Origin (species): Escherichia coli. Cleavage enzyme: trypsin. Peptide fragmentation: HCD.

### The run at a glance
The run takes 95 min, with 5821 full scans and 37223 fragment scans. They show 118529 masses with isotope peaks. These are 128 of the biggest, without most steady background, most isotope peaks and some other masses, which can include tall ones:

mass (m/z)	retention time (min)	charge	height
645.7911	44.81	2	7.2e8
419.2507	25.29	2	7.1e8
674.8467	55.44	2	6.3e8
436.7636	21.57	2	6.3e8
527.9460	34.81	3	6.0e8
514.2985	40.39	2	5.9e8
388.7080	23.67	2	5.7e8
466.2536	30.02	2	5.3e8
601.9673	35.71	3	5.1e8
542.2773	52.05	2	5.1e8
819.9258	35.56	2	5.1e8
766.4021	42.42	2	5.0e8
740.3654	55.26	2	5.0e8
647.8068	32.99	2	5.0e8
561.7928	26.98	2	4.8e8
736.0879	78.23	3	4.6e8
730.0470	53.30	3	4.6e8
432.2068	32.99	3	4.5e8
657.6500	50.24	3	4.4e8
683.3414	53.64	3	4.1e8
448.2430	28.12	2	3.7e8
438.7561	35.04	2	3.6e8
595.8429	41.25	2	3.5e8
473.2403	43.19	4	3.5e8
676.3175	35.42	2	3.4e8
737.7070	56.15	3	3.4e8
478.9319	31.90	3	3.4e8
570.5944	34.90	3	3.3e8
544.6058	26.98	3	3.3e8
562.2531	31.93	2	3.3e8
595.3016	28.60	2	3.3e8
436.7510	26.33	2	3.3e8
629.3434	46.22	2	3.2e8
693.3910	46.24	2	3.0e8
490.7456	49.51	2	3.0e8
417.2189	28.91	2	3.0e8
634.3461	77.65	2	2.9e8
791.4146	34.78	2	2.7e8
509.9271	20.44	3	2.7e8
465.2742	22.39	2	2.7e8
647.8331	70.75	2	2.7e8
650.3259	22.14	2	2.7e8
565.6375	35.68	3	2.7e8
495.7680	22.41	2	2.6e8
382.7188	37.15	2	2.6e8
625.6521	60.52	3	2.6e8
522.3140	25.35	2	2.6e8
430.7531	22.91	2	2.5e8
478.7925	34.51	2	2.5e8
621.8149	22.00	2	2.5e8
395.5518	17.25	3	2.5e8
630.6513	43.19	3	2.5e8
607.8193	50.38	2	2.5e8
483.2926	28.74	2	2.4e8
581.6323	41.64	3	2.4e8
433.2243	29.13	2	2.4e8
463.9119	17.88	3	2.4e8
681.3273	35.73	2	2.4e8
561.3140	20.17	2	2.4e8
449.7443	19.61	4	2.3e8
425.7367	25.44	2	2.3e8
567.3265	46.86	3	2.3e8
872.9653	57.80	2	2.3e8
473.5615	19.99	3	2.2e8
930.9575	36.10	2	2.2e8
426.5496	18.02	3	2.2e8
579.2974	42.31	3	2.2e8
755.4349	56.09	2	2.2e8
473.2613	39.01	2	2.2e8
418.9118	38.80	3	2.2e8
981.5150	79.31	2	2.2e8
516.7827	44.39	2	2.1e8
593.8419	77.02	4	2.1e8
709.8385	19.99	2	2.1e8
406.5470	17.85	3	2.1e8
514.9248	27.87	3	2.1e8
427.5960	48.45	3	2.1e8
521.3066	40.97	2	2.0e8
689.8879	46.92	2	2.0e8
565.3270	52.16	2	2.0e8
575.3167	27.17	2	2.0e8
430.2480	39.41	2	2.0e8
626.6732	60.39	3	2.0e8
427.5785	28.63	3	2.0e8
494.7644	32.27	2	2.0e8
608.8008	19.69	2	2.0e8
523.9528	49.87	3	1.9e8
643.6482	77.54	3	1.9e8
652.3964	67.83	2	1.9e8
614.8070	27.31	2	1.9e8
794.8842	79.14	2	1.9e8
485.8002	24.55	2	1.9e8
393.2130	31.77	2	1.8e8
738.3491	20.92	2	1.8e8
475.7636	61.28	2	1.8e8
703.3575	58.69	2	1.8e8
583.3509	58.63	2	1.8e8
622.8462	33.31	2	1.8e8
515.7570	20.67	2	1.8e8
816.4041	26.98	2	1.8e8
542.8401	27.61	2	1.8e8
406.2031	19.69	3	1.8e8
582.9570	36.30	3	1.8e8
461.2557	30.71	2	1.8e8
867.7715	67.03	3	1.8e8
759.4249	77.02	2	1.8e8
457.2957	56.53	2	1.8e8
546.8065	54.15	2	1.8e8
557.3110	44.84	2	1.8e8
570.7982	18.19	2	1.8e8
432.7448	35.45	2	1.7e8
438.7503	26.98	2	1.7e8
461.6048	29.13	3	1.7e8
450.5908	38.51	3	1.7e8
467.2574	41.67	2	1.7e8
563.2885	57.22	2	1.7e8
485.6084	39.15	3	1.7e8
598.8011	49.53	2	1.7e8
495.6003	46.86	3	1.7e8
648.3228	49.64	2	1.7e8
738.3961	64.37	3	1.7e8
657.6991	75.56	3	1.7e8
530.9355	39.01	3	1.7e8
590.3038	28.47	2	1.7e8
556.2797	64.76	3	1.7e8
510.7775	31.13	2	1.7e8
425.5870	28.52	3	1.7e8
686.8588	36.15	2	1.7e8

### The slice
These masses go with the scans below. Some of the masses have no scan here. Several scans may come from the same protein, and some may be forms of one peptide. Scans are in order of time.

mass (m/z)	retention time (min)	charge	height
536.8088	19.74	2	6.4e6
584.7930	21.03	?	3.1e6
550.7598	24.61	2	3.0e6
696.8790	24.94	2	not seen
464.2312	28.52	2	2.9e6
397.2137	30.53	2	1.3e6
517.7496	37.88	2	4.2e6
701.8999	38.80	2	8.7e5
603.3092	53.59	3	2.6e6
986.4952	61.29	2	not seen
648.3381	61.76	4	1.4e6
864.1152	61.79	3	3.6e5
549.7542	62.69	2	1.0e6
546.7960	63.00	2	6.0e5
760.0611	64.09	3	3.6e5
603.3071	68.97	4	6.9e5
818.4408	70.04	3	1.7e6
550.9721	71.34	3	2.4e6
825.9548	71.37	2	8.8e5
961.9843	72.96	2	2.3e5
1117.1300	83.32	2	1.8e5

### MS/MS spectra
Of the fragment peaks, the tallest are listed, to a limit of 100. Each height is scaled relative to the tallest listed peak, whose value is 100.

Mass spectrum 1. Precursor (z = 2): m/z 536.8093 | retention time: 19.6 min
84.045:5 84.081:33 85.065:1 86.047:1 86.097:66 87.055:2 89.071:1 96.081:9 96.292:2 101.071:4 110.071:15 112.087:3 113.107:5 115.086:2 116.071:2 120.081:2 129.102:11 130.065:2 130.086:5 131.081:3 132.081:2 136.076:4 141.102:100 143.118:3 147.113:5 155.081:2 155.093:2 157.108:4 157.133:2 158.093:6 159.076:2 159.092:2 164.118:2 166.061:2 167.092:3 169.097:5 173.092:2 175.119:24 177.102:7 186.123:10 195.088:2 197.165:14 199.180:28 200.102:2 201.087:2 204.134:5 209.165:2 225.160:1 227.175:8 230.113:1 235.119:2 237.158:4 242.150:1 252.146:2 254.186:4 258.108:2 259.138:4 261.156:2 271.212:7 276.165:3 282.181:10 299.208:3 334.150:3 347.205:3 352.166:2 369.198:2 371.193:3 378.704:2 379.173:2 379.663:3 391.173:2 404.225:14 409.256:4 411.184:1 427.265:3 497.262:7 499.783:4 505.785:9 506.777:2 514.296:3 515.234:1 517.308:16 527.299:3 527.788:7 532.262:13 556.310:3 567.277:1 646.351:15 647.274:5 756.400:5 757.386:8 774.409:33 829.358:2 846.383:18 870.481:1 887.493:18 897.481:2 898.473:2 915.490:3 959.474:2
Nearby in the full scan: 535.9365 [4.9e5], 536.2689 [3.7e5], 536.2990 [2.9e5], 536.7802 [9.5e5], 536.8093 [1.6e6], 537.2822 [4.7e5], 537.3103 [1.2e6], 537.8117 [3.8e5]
Leading candidate: (+57.02)-KLQELGATR (confidence 0.80); alternatively K(+57.02)LQELGATR (confidence 0.10)
Protein: Large ribosomal subunit protein uL18 (rplR, P0C020)
Fragment annotation for the first candidate:
175.119 → y1
276.165 → y2
347.205 → y3
404.225 → y4
517.308 → y5
646.351 → y6
774.409 → y7
887.493 → y8
186.123 → b1
299.208 → b2
427.265 → b3
556.310 → b4
157.108 → y1-H2O
158.093 → y1-NH3
259.138 → y2-NH3
756.400 → y7-H2O
757.386 → y7-NH3
378.704 → y7-H2O(2+)
282.181 → b2-NH3
409.256 → b3-H2O
271.212 → a2
230.113 → int(GAT)
242.150 → int(LGA)
371.193 → int(LQE)
84.045 → imm(E-H2O)
84.081 → imm(K-NH3)
86.097 → imm(L/I)
101.071 → imm(Q)
112.087 → imm(R-NH3)

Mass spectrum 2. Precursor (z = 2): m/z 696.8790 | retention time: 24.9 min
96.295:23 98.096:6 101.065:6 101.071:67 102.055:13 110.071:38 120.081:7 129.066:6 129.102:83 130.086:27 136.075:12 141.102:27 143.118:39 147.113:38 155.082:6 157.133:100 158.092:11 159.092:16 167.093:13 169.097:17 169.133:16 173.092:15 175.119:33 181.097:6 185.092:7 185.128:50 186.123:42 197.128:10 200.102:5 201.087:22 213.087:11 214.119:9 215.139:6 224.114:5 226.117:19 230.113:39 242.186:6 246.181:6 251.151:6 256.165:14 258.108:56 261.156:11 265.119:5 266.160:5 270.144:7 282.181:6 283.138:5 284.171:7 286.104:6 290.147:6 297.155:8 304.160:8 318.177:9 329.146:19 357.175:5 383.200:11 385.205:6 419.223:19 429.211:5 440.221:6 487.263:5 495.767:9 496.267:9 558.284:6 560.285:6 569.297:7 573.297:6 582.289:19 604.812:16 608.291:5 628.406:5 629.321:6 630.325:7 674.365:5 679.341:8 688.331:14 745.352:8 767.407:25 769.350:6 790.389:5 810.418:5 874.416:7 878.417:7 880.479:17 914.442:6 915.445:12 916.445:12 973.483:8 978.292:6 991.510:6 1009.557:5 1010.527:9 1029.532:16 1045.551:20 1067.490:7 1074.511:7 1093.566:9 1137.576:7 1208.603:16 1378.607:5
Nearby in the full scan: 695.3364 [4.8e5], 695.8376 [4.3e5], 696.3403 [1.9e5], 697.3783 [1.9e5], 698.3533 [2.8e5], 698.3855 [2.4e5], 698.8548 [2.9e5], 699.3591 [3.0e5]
Leading candidate: AIAEQLK(+57.02)YTGNK (confidence 0.90)
Protein: Large ribosomal subunit protein uL18 (rplR, P0C020)
Fragment annotation:
147.113 → y1
261.156 → y2
318.177 → y3
419.223 → y4
582.289 → y5
767.407 → y6
880.479 → y7
1137.576 → y9
569.297 → y9(2+)
604.812 → y10(2+)
185.128 → b2
256.165 → b3
385.205 → b4
129.102 → y1-H2O
130.086 → y1-NH3
991.510 → y8-NH3
495.767 → y8-H2O(2+)
496.267 → y8-NH3(2+)
560.285 → y9-H2O(2+)
558.284 → b10-NH3(2+)
157.133 → a2
329.146 → int(AEQ)
101.071 → imm(Q)
102.055 → imm(E)
136.075 → imm(Y)

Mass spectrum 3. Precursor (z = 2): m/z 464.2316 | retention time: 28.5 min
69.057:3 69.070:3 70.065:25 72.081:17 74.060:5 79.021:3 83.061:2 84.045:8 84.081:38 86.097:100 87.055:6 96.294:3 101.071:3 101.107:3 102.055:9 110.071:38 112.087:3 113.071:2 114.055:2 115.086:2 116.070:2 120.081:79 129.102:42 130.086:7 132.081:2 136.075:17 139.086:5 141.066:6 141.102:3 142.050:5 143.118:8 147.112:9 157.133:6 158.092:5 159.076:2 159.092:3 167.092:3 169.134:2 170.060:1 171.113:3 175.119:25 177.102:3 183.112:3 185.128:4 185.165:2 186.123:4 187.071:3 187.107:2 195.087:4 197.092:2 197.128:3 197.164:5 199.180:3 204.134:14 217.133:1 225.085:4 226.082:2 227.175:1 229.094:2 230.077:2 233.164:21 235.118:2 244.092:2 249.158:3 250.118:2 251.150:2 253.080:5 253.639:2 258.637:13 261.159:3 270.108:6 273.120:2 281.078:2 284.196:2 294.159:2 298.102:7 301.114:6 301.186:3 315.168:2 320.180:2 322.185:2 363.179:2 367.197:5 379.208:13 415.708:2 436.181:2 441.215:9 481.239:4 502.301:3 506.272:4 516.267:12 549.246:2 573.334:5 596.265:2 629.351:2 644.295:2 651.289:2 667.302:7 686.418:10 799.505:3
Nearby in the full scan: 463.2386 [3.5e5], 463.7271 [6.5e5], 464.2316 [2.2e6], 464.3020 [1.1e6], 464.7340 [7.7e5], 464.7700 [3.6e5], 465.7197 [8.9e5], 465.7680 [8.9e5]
Leading candidate: FLADNYGK (confidence 0.99)
Protein: Ribonuclease I (rna, P21338)
Fragment annotation:
147.112 → y1
204.134 → y2
367.197 → y3
481.239 → y4
596.265 → y5
667.302 → y6
261.159 → b2
129.102 → y1-H2O
130.086 → y1-NH3
186.123 → y2-H2O
187.107 → y2-NH3
233.164 → a2
301.114 → int(ADN)
84.081 → imm(K-NH3)
86.097 → imm(L/I)
87.055 → imm(N)
101.107 → imm(K)
120.081 → imm(F)
136.075 → imm(Y)

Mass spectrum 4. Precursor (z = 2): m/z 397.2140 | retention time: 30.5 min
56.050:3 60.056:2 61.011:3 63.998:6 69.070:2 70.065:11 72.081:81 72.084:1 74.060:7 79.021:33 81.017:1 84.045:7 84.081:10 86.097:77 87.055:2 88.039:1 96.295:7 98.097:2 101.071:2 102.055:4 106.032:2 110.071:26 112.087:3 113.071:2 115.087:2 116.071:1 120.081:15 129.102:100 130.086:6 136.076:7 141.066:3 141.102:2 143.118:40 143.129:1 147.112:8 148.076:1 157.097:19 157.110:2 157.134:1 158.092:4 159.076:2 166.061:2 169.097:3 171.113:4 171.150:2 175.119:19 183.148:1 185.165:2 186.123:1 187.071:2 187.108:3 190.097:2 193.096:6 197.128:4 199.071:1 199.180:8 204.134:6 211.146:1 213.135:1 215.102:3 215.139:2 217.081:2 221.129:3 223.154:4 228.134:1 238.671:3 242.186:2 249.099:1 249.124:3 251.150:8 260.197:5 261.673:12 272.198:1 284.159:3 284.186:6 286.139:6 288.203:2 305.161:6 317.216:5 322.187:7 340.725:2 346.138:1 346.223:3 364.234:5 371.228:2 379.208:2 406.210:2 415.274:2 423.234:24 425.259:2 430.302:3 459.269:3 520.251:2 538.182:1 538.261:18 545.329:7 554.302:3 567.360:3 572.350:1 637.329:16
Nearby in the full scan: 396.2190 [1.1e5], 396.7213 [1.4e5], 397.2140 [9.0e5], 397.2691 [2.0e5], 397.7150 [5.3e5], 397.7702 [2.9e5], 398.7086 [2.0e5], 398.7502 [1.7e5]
Leading candidate: GVVDTFR (confidence 0.98)
Protein: Phosphoribosylamine--glycine ligase (purD, Q8X612)
Fragment annotation:
175.119 → y1
322.187 → y2
423.234 → y3
538.261 → y4
637.329 → y5
157.097 → b2
157.110 → y1-H2O
158.092 → y1-NH3
305.161 → y2-NH3
406.210 → y3-NH3
520.251 → y4-H2O
129.102 → a2
187.108 → int(VD-CO)
199.071 → int(DT-H2O)
215.102 → int(VD)
217.081 → int(DT)
221.129 → int(TF-CO)
249.124 → int(TF)
72.081 → imm(V)
74.060 → imm(T)
88.039 → imm(D)
112.087 → imm(R-NH3)
120.081 → imm(F)

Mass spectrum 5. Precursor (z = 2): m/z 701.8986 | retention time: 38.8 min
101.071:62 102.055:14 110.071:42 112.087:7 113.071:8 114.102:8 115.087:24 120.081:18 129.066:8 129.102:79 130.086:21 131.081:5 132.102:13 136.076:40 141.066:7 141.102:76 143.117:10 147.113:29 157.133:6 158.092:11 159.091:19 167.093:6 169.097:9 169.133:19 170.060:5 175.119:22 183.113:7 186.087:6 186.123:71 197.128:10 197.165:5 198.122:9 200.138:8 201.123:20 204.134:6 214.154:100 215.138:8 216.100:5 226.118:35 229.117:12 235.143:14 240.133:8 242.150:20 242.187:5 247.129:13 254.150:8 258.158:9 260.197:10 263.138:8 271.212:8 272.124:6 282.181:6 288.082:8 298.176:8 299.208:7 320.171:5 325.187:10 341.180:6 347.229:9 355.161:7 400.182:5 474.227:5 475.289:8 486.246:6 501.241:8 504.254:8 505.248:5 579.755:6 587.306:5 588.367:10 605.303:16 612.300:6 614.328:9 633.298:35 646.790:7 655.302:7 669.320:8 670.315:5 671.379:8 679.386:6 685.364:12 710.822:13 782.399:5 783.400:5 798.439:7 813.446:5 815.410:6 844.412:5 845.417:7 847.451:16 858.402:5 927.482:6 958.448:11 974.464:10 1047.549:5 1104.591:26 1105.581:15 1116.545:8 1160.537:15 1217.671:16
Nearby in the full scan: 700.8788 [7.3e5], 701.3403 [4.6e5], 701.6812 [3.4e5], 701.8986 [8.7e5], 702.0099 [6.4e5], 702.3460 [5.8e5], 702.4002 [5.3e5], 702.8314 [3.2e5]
Leading candidate: (+57.02)-KLGSIGSDLGASIK (confidence 0.70); alternatively K(+57.02)LGSIGSDLGASIK (confidence 0.20)
Protein: Sec-independent protein translocase protein TatA (tatA, P69430)
Fragment annotation for the first candidate:
147.113 → y1
260.197 → y2
347.229 → y3
475.289 → y5
588.367 → y6
847.451 → y9
1104.591 → y12
1217.671 → y13
186.123 → b1
299.208 → b2
129.102 → y1-H2O
130.086 → y1-NH3
242.187 → y2-H2O
282.181 → b2-NH3
271.212 → a2

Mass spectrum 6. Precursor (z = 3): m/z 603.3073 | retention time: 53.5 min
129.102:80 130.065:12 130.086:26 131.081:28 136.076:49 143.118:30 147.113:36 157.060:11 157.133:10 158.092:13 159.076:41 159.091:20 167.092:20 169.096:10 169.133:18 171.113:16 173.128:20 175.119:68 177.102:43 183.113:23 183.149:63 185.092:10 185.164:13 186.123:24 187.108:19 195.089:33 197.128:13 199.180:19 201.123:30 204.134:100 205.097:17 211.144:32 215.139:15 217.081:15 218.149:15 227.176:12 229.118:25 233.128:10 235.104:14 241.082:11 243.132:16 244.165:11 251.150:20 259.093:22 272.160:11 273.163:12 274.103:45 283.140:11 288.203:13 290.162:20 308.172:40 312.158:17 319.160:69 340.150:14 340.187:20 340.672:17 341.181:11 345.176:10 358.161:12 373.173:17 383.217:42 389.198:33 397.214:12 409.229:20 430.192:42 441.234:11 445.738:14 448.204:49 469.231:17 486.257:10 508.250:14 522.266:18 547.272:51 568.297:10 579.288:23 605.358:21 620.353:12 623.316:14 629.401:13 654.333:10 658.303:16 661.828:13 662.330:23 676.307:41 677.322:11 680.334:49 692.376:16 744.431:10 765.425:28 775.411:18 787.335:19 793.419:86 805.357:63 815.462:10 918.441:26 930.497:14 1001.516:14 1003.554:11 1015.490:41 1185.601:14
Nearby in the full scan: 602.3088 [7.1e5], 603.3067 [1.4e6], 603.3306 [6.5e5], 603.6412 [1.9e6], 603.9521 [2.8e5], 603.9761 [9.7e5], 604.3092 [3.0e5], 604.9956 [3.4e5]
Leading candidate: TGDVIHGLPLEEVEDGK (confidence 0.99)
Protein: Phosphoribosylamine--glycine ligase (purD, Q8X612)
Fragment annotation:
147.113 → y1
204.134 → y2
319.160 → y3
448.204 → y4
547.272 → y5
676.307 → y6
805.357 → y7
918.441 → y8
1015.490 → y9
508.250 → y9(2+)
1185.601 → y11
661.828 → y12(2+)
159.076 → b2
274.103 → b3
373.173 → b4
486.257 → b5
623.316 → b6
312.158 → b6(2+)
680.334 → b7
340.672 → b7(2+)
793.419 → b8
397.214 → b8(2+)
445.738 → b9(2+)
1003.554 → b10
129.102 → y1-H2O
130.086 → y1-NH3
186.123 → y2-H2O
187.108 → y2-NH3
430.192 → y4-H2O
658.303 → y6-H2O
662.330 → b7-H2O
775.411 → b8-H2O
131.081 → a2
345.176 → a4
765.425 → a8
143.118 → int(GL-CO)
167.092 → int(HG-CO)
171.113 → int(GL)
183.149 → int(LP-CO)
195.089 → int(HG)
201.123 → int(EV-CO)
211.144 → int(LP)
215.139 → int(LE-CO)
229.118 → int(EV)
241.082 → int(EE-H2O)
243.132 → int(LE)
251.150 → int(IH)
259.093 → int(EE)
308.172 → int(IHG)
340.150 → int(EEV-H2O)
340.187 → int(PLE)
358.161 → int(EEV)
469.231 → int(PLEE)
568.297 → int(PLEEV)

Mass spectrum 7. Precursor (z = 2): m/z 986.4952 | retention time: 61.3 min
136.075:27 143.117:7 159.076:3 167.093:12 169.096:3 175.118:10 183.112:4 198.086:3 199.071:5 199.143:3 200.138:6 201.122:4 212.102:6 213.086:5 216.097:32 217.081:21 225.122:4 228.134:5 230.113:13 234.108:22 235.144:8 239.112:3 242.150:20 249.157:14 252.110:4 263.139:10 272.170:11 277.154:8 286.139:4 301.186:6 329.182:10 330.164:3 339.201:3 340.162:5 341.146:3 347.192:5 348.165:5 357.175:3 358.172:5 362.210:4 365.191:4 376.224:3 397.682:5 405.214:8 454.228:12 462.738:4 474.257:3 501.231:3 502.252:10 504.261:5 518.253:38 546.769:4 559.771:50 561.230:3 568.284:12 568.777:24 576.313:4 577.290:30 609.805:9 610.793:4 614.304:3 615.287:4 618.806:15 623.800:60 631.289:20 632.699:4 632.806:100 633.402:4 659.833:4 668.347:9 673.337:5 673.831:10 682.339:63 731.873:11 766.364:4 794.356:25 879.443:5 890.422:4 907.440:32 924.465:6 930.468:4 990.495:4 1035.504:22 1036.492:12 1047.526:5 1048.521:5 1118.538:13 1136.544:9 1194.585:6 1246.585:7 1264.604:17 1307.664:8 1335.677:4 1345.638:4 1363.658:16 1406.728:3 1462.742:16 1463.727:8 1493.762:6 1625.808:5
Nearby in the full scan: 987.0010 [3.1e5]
Leading candidate: H(+57.02)GLHEYLQTQVVYLQS (confidence 0.50); alternatively (+57.02)-HGLHEYLQTQVVYLQS (confidence 0.15); alternatively another sequence or form (confidence 0.35)
Protein: Lactaldehyde dehydrogenase (aldA, P25553), if the peptide is right
Fragment annotation for the first candidate:
234.108 → y2
347.192 → y3
252.110 → b2
365.191 → b3
502.252 → b4
631.289 → b5
794.356 → b6
907.440 → b7
1035.504 → b8
518.253 → b8(2+)
1136.544 → b9
568.777 → b9(2+)
1264.604 → b10
632.806 → b10(2+)
682.339 → b11(2+)
1462.742 → b12
731.873 → b12(2+)
1625.808 → b13
216.097 → y2-H2O
217.081 → y2-NH3
329.182 → y3-H2O
330.164 → y3-NH3
1048.521 → y9-NH3
1118.538 → b9-H2O
559.771 → b9-H2O(2+)
1246.585 → b10-H2O
623.800 → b10-H2O(2+)
673.337 → b11-H2O(2+)
673.831 → b11-NH3(2+)
167.093 → a1
474.257 → a4
766.364 → a6
879.443 → a7
199.143 → int(VV)
200.138 → int(QV-CO)
212.102 → int(QT-H2O)
228.134 → int(QV)
230.113 → int(QT)
235.144 → int(VY-CO)
242.150 → int(LQ)
249.157 → int(YL-CO)
263.139 → int(VY)
277.154 → int(YL)
340.162 → int(QTQ-H2O)
358.172 → int(QTQ)
362.210 → int(VVY)
376.224 → int(VYL)
405.214 → int(YLQ)
136.075 → imm(Y)

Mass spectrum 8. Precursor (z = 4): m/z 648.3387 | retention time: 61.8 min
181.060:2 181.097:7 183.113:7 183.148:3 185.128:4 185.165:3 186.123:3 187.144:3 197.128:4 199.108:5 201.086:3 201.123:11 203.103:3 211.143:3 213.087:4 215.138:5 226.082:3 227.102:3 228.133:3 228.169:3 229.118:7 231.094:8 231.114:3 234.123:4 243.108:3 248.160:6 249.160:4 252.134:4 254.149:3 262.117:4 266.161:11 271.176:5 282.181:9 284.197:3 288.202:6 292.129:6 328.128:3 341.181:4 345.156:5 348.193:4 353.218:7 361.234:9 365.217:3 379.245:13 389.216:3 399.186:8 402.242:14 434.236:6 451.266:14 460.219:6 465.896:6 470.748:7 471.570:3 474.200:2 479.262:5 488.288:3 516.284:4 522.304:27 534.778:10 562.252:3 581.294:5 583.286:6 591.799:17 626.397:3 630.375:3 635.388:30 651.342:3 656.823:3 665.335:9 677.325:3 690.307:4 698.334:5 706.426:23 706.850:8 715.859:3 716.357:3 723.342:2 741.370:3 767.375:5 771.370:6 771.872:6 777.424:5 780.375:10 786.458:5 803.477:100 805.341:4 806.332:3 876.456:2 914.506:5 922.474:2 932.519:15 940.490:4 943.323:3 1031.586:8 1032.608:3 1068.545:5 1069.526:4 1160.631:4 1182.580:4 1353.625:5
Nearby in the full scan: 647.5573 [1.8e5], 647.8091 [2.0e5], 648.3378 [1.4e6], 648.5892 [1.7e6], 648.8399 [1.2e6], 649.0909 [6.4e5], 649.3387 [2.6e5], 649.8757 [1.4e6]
Leading candidate: HKIPTAEYQNFTEVEPALAYLR (confidence 0.99)
Protein: a variant or close relative of Phosphoribosylamine--glycine ligase (purD, Q8X612)
Fragment annotation:
288.202 → y2
451.266 → y3
522.304 → y4
635.388 → y5
706.426 → y6
803.477 → y7
402.242 → y7(2+)
932.519 → y8
1031.586 → y9
1160.631 → y10
266.161 → b2
379.245 → b3
777.424 → b7
389.216 → b7(2+)
940.490 → b8
470.748 → b8(2+)
1068.545 → b9
534.778 → b9(2+)
1182.580 → b10
591.799 → b10(2+)
665.335 → b11(2+)
715.859 → b12(2+)
780.375 → b13(2+)
271.176 → y2-NH3
434.236 → y3-NH3
786.458 → y7-NH3
914.506 → y8-H2O
361.234 → b3-H2O
630.375 → b6-H2O
922.474 → b8-H2O
583.286 → b10-NH3(2+)
656.823 → b11-NH3(2+)
706.850 → b12-H2O(2+)
771.370 → b13-H2O(2+)
771.872 → b13-NH3(2+)
181.097 → int(PT-H2O)
183.148 → int(IP-CO)
185.128 → int(AL)
199.108 → int(PT)
201.086 → int(AE)
201.123 → int(EV-CO)
211.143 → int(IP)
227.102 → int(EP)
229.118 → int(EV)
234.123 → int(NF-CO)
243.108 → int(QN)
262.117 → int(NF)
282.181 → int(PAL)
292.129 → int(YQ)
348.193 → int(LAY)
353.218 → int(PALA)
399.186 → int(PTAE)
516.284 → int(PALAY)
562.252 → int(PTAEY)
690.307 → int(PTAEYQ)
716.357 → b12(2+) isotope

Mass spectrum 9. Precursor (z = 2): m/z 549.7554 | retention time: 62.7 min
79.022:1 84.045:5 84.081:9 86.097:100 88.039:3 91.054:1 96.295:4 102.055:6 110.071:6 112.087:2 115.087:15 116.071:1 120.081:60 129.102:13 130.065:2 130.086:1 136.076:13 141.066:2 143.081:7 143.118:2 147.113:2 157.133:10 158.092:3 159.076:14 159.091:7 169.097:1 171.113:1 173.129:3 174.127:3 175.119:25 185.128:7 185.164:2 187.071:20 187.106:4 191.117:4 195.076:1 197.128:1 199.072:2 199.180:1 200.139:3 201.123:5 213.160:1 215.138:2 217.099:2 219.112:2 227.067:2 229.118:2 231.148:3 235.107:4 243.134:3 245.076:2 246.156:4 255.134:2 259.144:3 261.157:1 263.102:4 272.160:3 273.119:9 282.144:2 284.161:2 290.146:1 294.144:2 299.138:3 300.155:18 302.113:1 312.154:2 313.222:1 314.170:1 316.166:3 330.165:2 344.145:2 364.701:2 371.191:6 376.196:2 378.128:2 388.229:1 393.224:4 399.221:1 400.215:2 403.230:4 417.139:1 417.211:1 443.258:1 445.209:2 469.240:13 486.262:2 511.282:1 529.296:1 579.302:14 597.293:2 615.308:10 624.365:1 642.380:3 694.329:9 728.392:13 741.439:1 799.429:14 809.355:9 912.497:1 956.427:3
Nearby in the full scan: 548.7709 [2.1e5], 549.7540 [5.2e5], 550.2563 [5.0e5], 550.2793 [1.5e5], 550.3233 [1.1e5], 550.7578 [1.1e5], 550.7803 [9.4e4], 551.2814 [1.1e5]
Leading candidate: AAFDDWFAR (confidence 0.99)
Protein: Protein nucleotidyltransferase SelO (selO, P77649) (or a close relative)
Fragment annotation:
175.119 → y1
246.156 → y2
393.224 → y3
579.302 → y4
694.329 → y5
809.355 → y6
956.427 → y7
143.081 → b2
290.146 → b3
158.092 → y1-NH3
376.196 → y3-NH3
115.087 → a2
378.128 → int(FDD)
417.139 → int(DDW)
88.039 → imm(D)
112.087 → imm(R-NH3)
120.081 → imm(F)
159.091 → imm(W)

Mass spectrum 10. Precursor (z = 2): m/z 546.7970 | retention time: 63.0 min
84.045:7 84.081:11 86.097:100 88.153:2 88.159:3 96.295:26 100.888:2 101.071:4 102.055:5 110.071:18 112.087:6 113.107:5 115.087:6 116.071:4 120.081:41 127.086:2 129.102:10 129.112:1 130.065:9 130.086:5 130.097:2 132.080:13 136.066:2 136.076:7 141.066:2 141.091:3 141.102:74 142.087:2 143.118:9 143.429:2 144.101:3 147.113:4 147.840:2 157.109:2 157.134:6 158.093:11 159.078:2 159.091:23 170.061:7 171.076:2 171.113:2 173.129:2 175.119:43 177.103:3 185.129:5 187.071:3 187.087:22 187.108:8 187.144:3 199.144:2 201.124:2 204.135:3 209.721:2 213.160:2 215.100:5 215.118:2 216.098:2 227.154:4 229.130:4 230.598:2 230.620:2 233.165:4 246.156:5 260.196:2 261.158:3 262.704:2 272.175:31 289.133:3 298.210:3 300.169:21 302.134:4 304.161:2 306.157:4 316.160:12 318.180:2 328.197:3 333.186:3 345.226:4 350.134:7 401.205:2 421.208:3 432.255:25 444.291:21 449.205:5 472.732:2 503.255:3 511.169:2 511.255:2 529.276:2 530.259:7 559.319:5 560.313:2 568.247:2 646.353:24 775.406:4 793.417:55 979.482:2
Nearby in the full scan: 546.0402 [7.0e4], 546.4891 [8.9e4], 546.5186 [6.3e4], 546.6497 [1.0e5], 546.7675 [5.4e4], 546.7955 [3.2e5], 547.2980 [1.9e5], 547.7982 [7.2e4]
Leading candidate: LWFSDVVAR (confidence 0.99)
Protein: Protein nucleotidyltransferase SelO (selO, P77649)
Fragment annotation:
175.119 → y1
246.156 → y2
345.226 → y3
444.291 → y4
559.319 → y5
646.353 → y6
793.417 → y7
300.169 → b2
157.109 → y1-H2O
158.093 → y1-NH3
229.130 → y2-NH3
328.197 → y3-NH3
775.406 → y7-H2O
272.175 → a2
143.118 → int(VA-CO)
171.113 → int(VA)
187.108 → int(DV-CO)
199.144 → int(VV)
215.100 → int(DV)
302.134 → int(SDV)
350.134 → int(FSD)
401.205 → int(SDVV)
449.205 → int(FSDV)
86.097 → imm(L/I)
112.087 → imm(R-NH3)
120.081 → imm(F)
129.112 → imm(R)
159.091 → imm(W)

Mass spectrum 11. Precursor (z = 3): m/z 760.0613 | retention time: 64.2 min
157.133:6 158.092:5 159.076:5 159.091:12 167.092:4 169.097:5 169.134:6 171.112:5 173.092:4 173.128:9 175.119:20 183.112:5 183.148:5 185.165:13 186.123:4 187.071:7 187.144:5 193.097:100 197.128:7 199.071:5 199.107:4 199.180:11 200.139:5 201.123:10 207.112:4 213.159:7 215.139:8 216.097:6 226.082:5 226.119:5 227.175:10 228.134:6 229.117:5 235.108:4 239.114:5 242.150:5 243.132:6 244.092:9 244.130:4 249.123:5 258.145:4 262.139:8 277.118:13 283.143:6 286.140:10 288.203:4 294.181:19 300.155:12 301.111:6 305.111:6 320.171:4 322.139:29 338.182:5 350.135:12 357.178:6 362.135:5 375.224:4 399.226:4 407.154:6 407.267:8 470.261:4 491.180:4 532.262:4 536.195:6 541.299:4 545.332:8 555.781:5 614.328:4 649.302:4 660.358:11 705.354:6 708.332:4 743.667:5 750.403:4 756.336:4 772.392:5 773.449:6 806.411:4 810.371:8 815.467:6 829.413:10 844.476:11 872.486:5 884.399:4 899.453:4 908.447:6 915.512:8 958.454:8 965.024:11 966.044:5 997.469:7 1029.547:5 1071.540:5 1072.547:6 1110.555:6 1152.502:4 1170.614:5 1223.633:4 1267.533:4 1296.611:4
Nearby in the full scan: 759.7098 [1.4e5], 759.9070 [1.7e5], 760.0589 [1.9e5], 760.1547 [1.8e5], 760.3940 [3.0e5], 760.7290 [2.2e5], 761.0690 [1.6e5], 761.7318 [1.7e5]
Leading candidate: (+57.02)-YEGEIIQSDRPGENILLFK (confidence 0.35); alternatively another sequence or form (confidence 0.65)
Protein: Lactaldehyde dehydrogenase (aldA, P25553), if the peptide is right
Fragment annotation:
294.181 → y2
407.267 → y3
965.024 → y17(2+)
1029.547 → y18(2+)
350.135 → b2
407.154 → b3
536.195 → b4
750.403 → y13-NH3(2+)
193.097 → a1
322.139 → a2
300.155 → int(GEI)
301.111 → int(GEN)
357.178 → int(ENI)
470.261 → int(ENIL)

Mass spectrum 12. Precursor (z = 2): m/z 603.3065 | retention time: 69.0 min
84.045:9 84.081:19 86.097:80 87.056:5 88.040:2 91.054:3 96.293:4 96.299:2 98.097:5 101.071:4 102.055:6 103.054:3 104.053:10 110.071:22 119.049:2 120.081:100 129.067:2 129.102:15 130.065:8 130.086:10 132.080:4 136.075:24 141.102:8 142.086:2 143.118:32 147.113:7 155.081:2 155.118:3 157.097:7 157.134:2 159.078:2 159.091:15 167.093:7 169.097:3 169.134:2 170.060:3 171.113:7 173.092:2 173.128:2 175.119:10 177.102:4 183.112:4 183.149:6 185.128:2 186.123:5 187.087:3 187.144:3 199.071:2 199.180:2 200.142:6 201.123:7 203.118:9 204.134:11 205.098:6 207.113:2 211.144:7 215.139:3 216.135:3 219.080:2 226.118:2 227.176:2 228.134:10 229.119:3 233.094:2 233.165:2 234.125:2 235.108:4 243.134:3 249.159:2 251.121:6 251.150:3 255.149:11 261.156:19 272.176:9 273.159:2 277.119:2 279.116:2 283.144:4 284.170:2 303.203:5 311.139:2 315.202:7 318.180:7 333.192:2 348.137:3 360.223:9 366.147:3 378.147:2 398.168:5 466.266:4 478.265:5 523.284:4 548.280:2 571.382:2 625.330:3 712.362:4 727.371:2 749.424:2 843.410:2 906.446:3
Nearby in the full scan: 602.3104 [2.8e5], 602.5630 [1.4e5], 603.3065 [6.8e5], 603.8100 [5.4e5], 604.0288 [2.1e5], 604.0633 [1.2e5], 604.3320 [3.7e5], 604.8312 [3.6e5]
Leading candidate: unknown

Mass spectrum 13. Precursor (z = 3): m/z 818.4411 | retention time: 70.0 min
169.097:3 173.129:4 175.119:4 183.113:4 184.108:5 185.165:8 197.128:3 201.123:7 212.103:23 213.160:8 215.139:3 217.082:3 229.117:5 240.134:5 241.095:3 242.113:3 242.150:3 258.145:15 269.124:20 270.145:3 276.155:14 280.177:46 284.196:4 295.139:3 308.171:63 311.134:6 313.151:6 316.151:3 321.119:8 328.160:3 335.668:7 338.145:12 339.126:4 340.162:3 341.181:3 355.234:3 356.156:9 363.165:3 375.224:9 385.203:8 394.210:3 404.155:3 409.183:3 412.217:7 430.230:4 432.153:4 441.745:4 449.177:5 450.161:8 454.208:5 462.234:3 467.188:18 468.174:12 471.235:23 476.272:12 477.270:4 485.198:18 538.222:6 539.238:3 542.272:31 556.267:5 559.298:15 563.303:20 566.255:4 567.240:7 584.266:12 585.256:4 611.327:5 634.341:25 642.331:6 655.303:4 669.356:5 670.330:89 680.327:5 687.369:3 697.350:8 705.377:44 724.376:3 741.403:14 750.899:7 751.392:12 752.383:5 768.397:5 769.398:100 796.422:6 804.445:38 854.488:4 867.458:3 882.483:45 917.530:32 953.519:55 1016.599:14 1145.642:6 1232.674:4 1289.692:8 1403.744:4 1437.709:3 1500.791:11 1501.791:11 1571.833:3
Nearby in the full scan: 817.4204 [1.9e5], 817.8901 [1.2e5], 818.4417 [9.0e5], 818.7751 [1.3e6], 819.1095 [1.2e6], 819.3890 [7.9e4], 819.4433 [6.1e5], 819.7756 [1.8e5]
Leading candidate: (+57.02)-HIYAQVIAPNGSEVLVAASTVEK (confidence 0.65); alternatively H(+57.02)IYAQVIAPNGSEVLVAASTVEK (confidence 0.05); alternatively another sequence or form (confidence 0.30)
Protein: Large ribosomal subunit protein uL18 (rplR, P0C020), if the peptide is right
Fragment annotation for the first candidate:
276.155 → y2
375.224 → y3
476.272 → y4
563.303 → y5
634.341 → y6
705.377 → y7
804.445 → y8
917.530 → y9
1016.599 → y10
1145.642 → y11
1232.674 → y12
1289.692 → y13
1403.744 → y14
1500.791 → y15
750.899 → y15(2+)
1571.833 → y16
308.171 → b2
471.235 → b3
542.272 → b4
670.330 → b5
335.668 → b5(2+)
769.398 → b6
385.203 → b6(2+)
882.483 → b7
441.745 → b7(2+)
953.519 → b8
611.327 → b11(2+)
1437.709 → b13
258.145 → y2-H2O
687.369 → y7-H2O
394.210 → y8-NH3(2+)
751.392 → b6-H2O
280.177 → a2
642.331 → a5
741.403 → a6
854.488 → a7
169.097 → int(AP)
173.129 → int(TV-CO)
183.113 → int(TV-H2O)
184.108 → int(PN-CO)
185.165 → int(VI-CO)
201.123 → int(TV)
212.103 → int(PN)
213.160 → int(VI)
217.082 → int(SE)
229.117 → int(EV)
242.150 → int(VAA)
269.124 → int(PNG)
284.196 → int(VIA)
316.151 → int(SEV)
340.162 → int(APNG)
355.234 → int(LVAA)
356.156 → int(PNGS)
363.165 → int(YAQ)
462.234 → int(YAQV)
485.198 → int(PNGSE)
584.266 → int(PNGSEV)
1501.791 → y15 isotope

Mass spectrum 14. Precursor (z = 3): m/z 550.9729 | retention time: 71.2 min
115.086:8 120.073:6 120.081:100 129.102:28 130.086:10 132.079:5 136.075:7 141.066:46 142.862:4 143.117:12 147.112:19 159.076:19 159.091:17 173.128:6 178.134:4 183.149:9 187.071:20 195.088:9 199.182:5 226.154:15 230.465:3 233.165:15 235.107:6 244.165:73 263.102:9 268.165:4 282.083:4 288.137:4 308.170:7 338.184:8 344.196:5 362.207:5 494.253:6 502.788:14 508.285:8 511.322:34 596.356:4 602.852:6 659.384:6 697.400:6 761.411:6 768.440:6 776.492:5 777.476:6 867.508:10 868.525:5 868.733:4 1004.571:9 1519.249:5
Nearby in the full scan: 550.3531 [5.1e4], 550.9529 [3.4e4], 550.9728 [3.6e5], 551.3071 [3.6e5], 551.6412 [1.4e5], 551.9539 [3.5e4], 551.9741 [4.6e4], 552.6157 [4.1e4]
Leading candidate: ADFLTVHGLWPGLPK (confidence 0.99)
Protein: Ribonuclease I (rna, P21338)
Fragment annotation:
147.112 → y1
244.165 → y2
511.322 → y5
697.400 → y6
867.508 → y8
1004.571 → y9
502.788 → y9(2+)
602.852 → y11(2+)
659.384 → y12(2+)
187.071 → b2
129.102 → y1-H2O
130.086 → y1-NH3
226.154 → y2-H2O
159.076 → a2
195.088 → int(HG)
235.107 → int(DF-CO)
263.102 → int(DF)
268.165 → int(PGL)
308.170 → int(HGL)
338.184 → int(TVH)
344.196 → int(FLT-H2O)
362.207 → int(FLT)
494.253 → int(HGLW)
120.081 → imm(F)
159.091 → imm(W)

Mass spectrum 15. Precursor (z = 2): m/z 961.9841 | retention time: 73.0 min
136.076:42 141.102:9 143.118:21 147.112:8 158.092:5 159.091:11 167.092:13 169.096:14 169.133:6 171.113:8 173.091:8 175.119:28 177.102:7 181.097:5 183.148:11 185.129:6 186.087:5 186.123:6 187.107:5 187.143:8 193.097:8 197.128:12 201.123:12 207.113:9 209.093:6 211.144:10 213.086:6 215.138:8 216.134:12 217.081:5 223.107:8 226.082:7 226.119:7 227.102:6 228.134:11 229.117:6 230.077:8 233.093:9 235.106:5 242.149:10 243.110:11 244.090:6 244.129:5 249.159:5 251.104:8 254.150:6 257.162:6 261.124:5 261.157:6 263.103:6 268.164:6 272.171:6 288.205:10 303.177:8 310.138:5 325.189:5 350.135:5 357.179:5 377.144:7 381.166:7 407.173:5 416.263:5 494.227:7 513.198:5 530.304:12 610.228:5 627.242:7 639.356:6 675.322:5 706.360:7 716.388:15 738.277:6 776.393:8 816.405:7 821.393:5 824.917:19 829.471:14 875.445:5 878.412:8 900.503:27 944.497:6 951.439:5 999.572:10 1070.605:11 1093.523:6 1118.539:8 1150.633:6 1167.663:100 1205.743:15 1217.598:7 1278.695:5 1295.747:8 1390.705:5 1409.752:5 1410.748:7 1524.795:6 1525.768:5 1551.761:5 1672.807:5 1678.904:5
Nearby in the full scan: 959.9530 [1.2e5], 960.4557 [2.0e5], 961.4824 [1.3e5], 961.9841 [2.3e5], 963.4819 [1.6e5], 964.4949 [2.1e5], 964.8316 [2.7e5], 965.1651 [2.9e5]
Leading candidate: YSFDNQPAVALWNLQR via the M+1 peak (confidence 0.99)
Protein: Protein nucleotidyltransferase SelO (selO, P77649)
Fragment annotation:
175.119 → y1
303.177 → y2
416.263 → y3
530.304 → y4
716.388 → y5
829.471 → y6
900.503 → y7
999.572 → y8
1070.605 → y9
1167.663 → y10
1409.752 → y12
1524.795 → y13
251.104 → b2
513.198 → b4
627.242 → b5
158.092 → y1-NH3
1150.633 → y10-NH3
1278.695 → y11-NH3
233.093 → b2-H2O
738.277 → b6-NH3
223.107 → a2
242.149 → int(AVA)
268.164 → int(PAV)
350.135 → int(SFD)
377.144 → int(FDN)
136.076 → imm(Y)
159.091 → imm(W)
1410.748 → y12 isotope

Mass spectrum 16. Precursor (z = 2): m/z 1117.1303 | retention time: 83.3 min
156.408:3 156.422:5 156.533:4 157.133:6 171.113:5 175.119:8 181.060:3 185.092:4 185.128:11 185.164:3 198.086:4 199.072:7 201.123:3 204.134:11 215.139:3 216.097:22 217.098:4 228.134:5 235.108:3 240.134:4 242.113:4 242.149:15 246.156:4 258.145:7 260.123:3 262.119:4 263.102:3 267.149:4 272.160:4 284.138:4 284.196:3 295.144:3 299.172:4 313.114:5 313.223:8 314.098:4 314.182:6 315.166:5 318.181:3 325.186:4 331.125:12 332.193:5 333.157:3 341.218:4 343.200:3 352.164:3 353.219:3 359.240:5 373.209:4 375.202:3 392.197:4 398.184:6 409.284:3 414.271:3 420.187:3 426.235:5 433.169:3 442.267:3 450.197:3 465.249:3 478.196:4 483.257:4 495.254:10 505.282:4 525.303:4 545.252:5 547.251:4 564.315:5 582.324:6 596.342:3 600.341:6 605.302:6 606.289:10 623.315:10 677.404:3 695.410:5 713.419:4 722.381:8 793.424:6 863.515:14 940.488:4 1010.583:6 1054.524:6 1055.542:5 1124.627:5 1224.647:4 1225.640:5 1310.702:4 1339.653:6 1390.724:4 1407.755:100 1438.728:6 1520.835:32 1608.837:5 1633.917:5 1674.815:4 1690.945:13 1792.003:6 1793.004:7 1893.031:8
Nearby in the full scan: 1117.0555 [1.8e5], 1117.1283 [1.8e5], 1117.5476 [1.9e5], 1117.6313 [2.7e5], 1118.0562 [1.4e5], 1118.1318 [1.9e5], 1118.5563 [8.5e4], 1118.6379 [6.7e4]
Leading candidate: ALGVTTGILPWNFPFFLIAR (confidence 0.99)
Protein: Lactaldehyde dehydrogenase (aldA, P25553)
Fragment annotation:
175.119 → y1
246.156 → y2
359.240 → y3
863.515 → y7
1010.583 → y8
1124.627 → y9
1310.702 → y10
1407.755 → y11
1520.835 → y12
1633.917 → y13
1690.945 → y14
1792.003 → y15
1893.031 → y16
185.128 → b2
242.149 → b3
341.218 → b4
442.267 → b5
713.419 → b8
1390.724 → y11-NH3
525.303 → b6-H2O
582.324 → b7-H2O
695.410 → b8-H2O
157.133 → a2
313.223 → a4
414.271 → a5
171.113 → int(LG)
201.123 → int(VT)
240.134 → int(GVT-H2O)
242.113 → int(TTG-H2O)
258.145 → int(GVT)
260.123 → int(TTG)
262.119 → int(NF)
267.149 → int(FF-CO)
272.160 → int(TGI)
284.138 → int(PW)
284.196 → int(GIL)
295.144 → int(FF)
373.209 → int(TTGI)
392.197 → int(FPF)
398.184 → int(PWN)
505.282 → int(PFFL)
545.252 → int(PWNF)
1793.004 → y15 isotope
Further peaks fit a co-eluting peptide: NTDFFGLVDGLNFAVQYQGK, 2+, precursor 1117.05. Ions: y2 204.134, b2 216.097, b3 331.125, y3 332.193, b4 478.196, y4 495.254, y5 623.315, y6 722.381, y7 793.424, y8 940.488, y9 1054.524, y13 1438.728, y15 1608.837

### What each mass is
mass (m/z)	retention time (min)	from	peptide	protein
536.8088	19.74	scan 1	(+57.02)-KLQELGATR (site uncertain)	rplR
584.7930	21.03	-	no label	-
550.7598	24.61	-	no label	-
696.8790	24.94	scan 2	AIAEQLK(+57.02)YTGNK	rplR
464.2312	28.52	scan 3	FLADNYGK	rna
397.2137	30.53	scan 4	GVVDTFR	purD
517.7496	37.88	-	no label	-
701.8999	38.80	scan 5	(+57.02)-KLGSIGSDLGASIK (site uncertain)	tatA
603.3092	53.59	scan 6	TGDVIHGLPLEEVEDGK	purD
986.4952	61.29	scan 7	H(+57.02)GLHEYLQTQVVYLQS (uncertain)	aldA, if the peptide is right
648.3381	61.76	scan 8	HKIPTAEYQNFTEVEPALAYLR	a variant or close relative of purD
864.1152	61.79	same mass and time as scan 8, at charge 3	HKIPTAEYQNFTEVEPALAYLR	a variant or close relative of purD
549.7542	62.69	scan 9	AAFDDWFAR	selO (or a close relative)
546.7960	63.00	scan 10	LWFSDVVAR	selO
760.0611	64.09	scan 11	(+57.02)-YEGEIIQSDRPGENILLFK (only a guess)	aldA, if the peptide is right
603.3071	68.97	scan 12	no label	-
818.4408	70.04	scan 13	(+57.02)-HIYAQVIAPNGSEVLVAASTVEK (uncertain)	rplR, if the peptide is right
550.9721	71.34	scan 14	ADFLTVHGLWPGLPK	rna
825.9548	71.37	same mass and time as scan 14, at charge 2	ADFLTVHGLWPGLPK	rna
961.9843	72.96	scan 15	YSFDNQPAVALWNLQR via the M+1 peak	selO
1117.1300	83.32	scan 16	ALGVTTGILPWNFPFFLIAR	aldA

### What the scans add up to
- Scans 1 and 2: 2 peptides of Large ribosomal subunit protein uL18 (rplR, P0C020). These scans cover residues 17-25 and 57-68 of its 117 residues. Scan 13 may belong here too.
- Scans 3 and 14: 2 peptides of Ribonuclease I (rna, P21338). These scans cover residues 72-86 and 186-193 of its 268 residues.
- Scans 4, 6 and 8: 3 peptides of Phosphoribosylamine--glycine ligase (purD, Q8X612) or of its close relatives.
- Scans 9, 10 and 15: 3 peptides of Protein nucleotidyltransferase SelO (selO, P77649). These scans cover residues 217-225, 281-296 and 387-395 of its 478 residues. 1 of the peptides could also come from a close relative.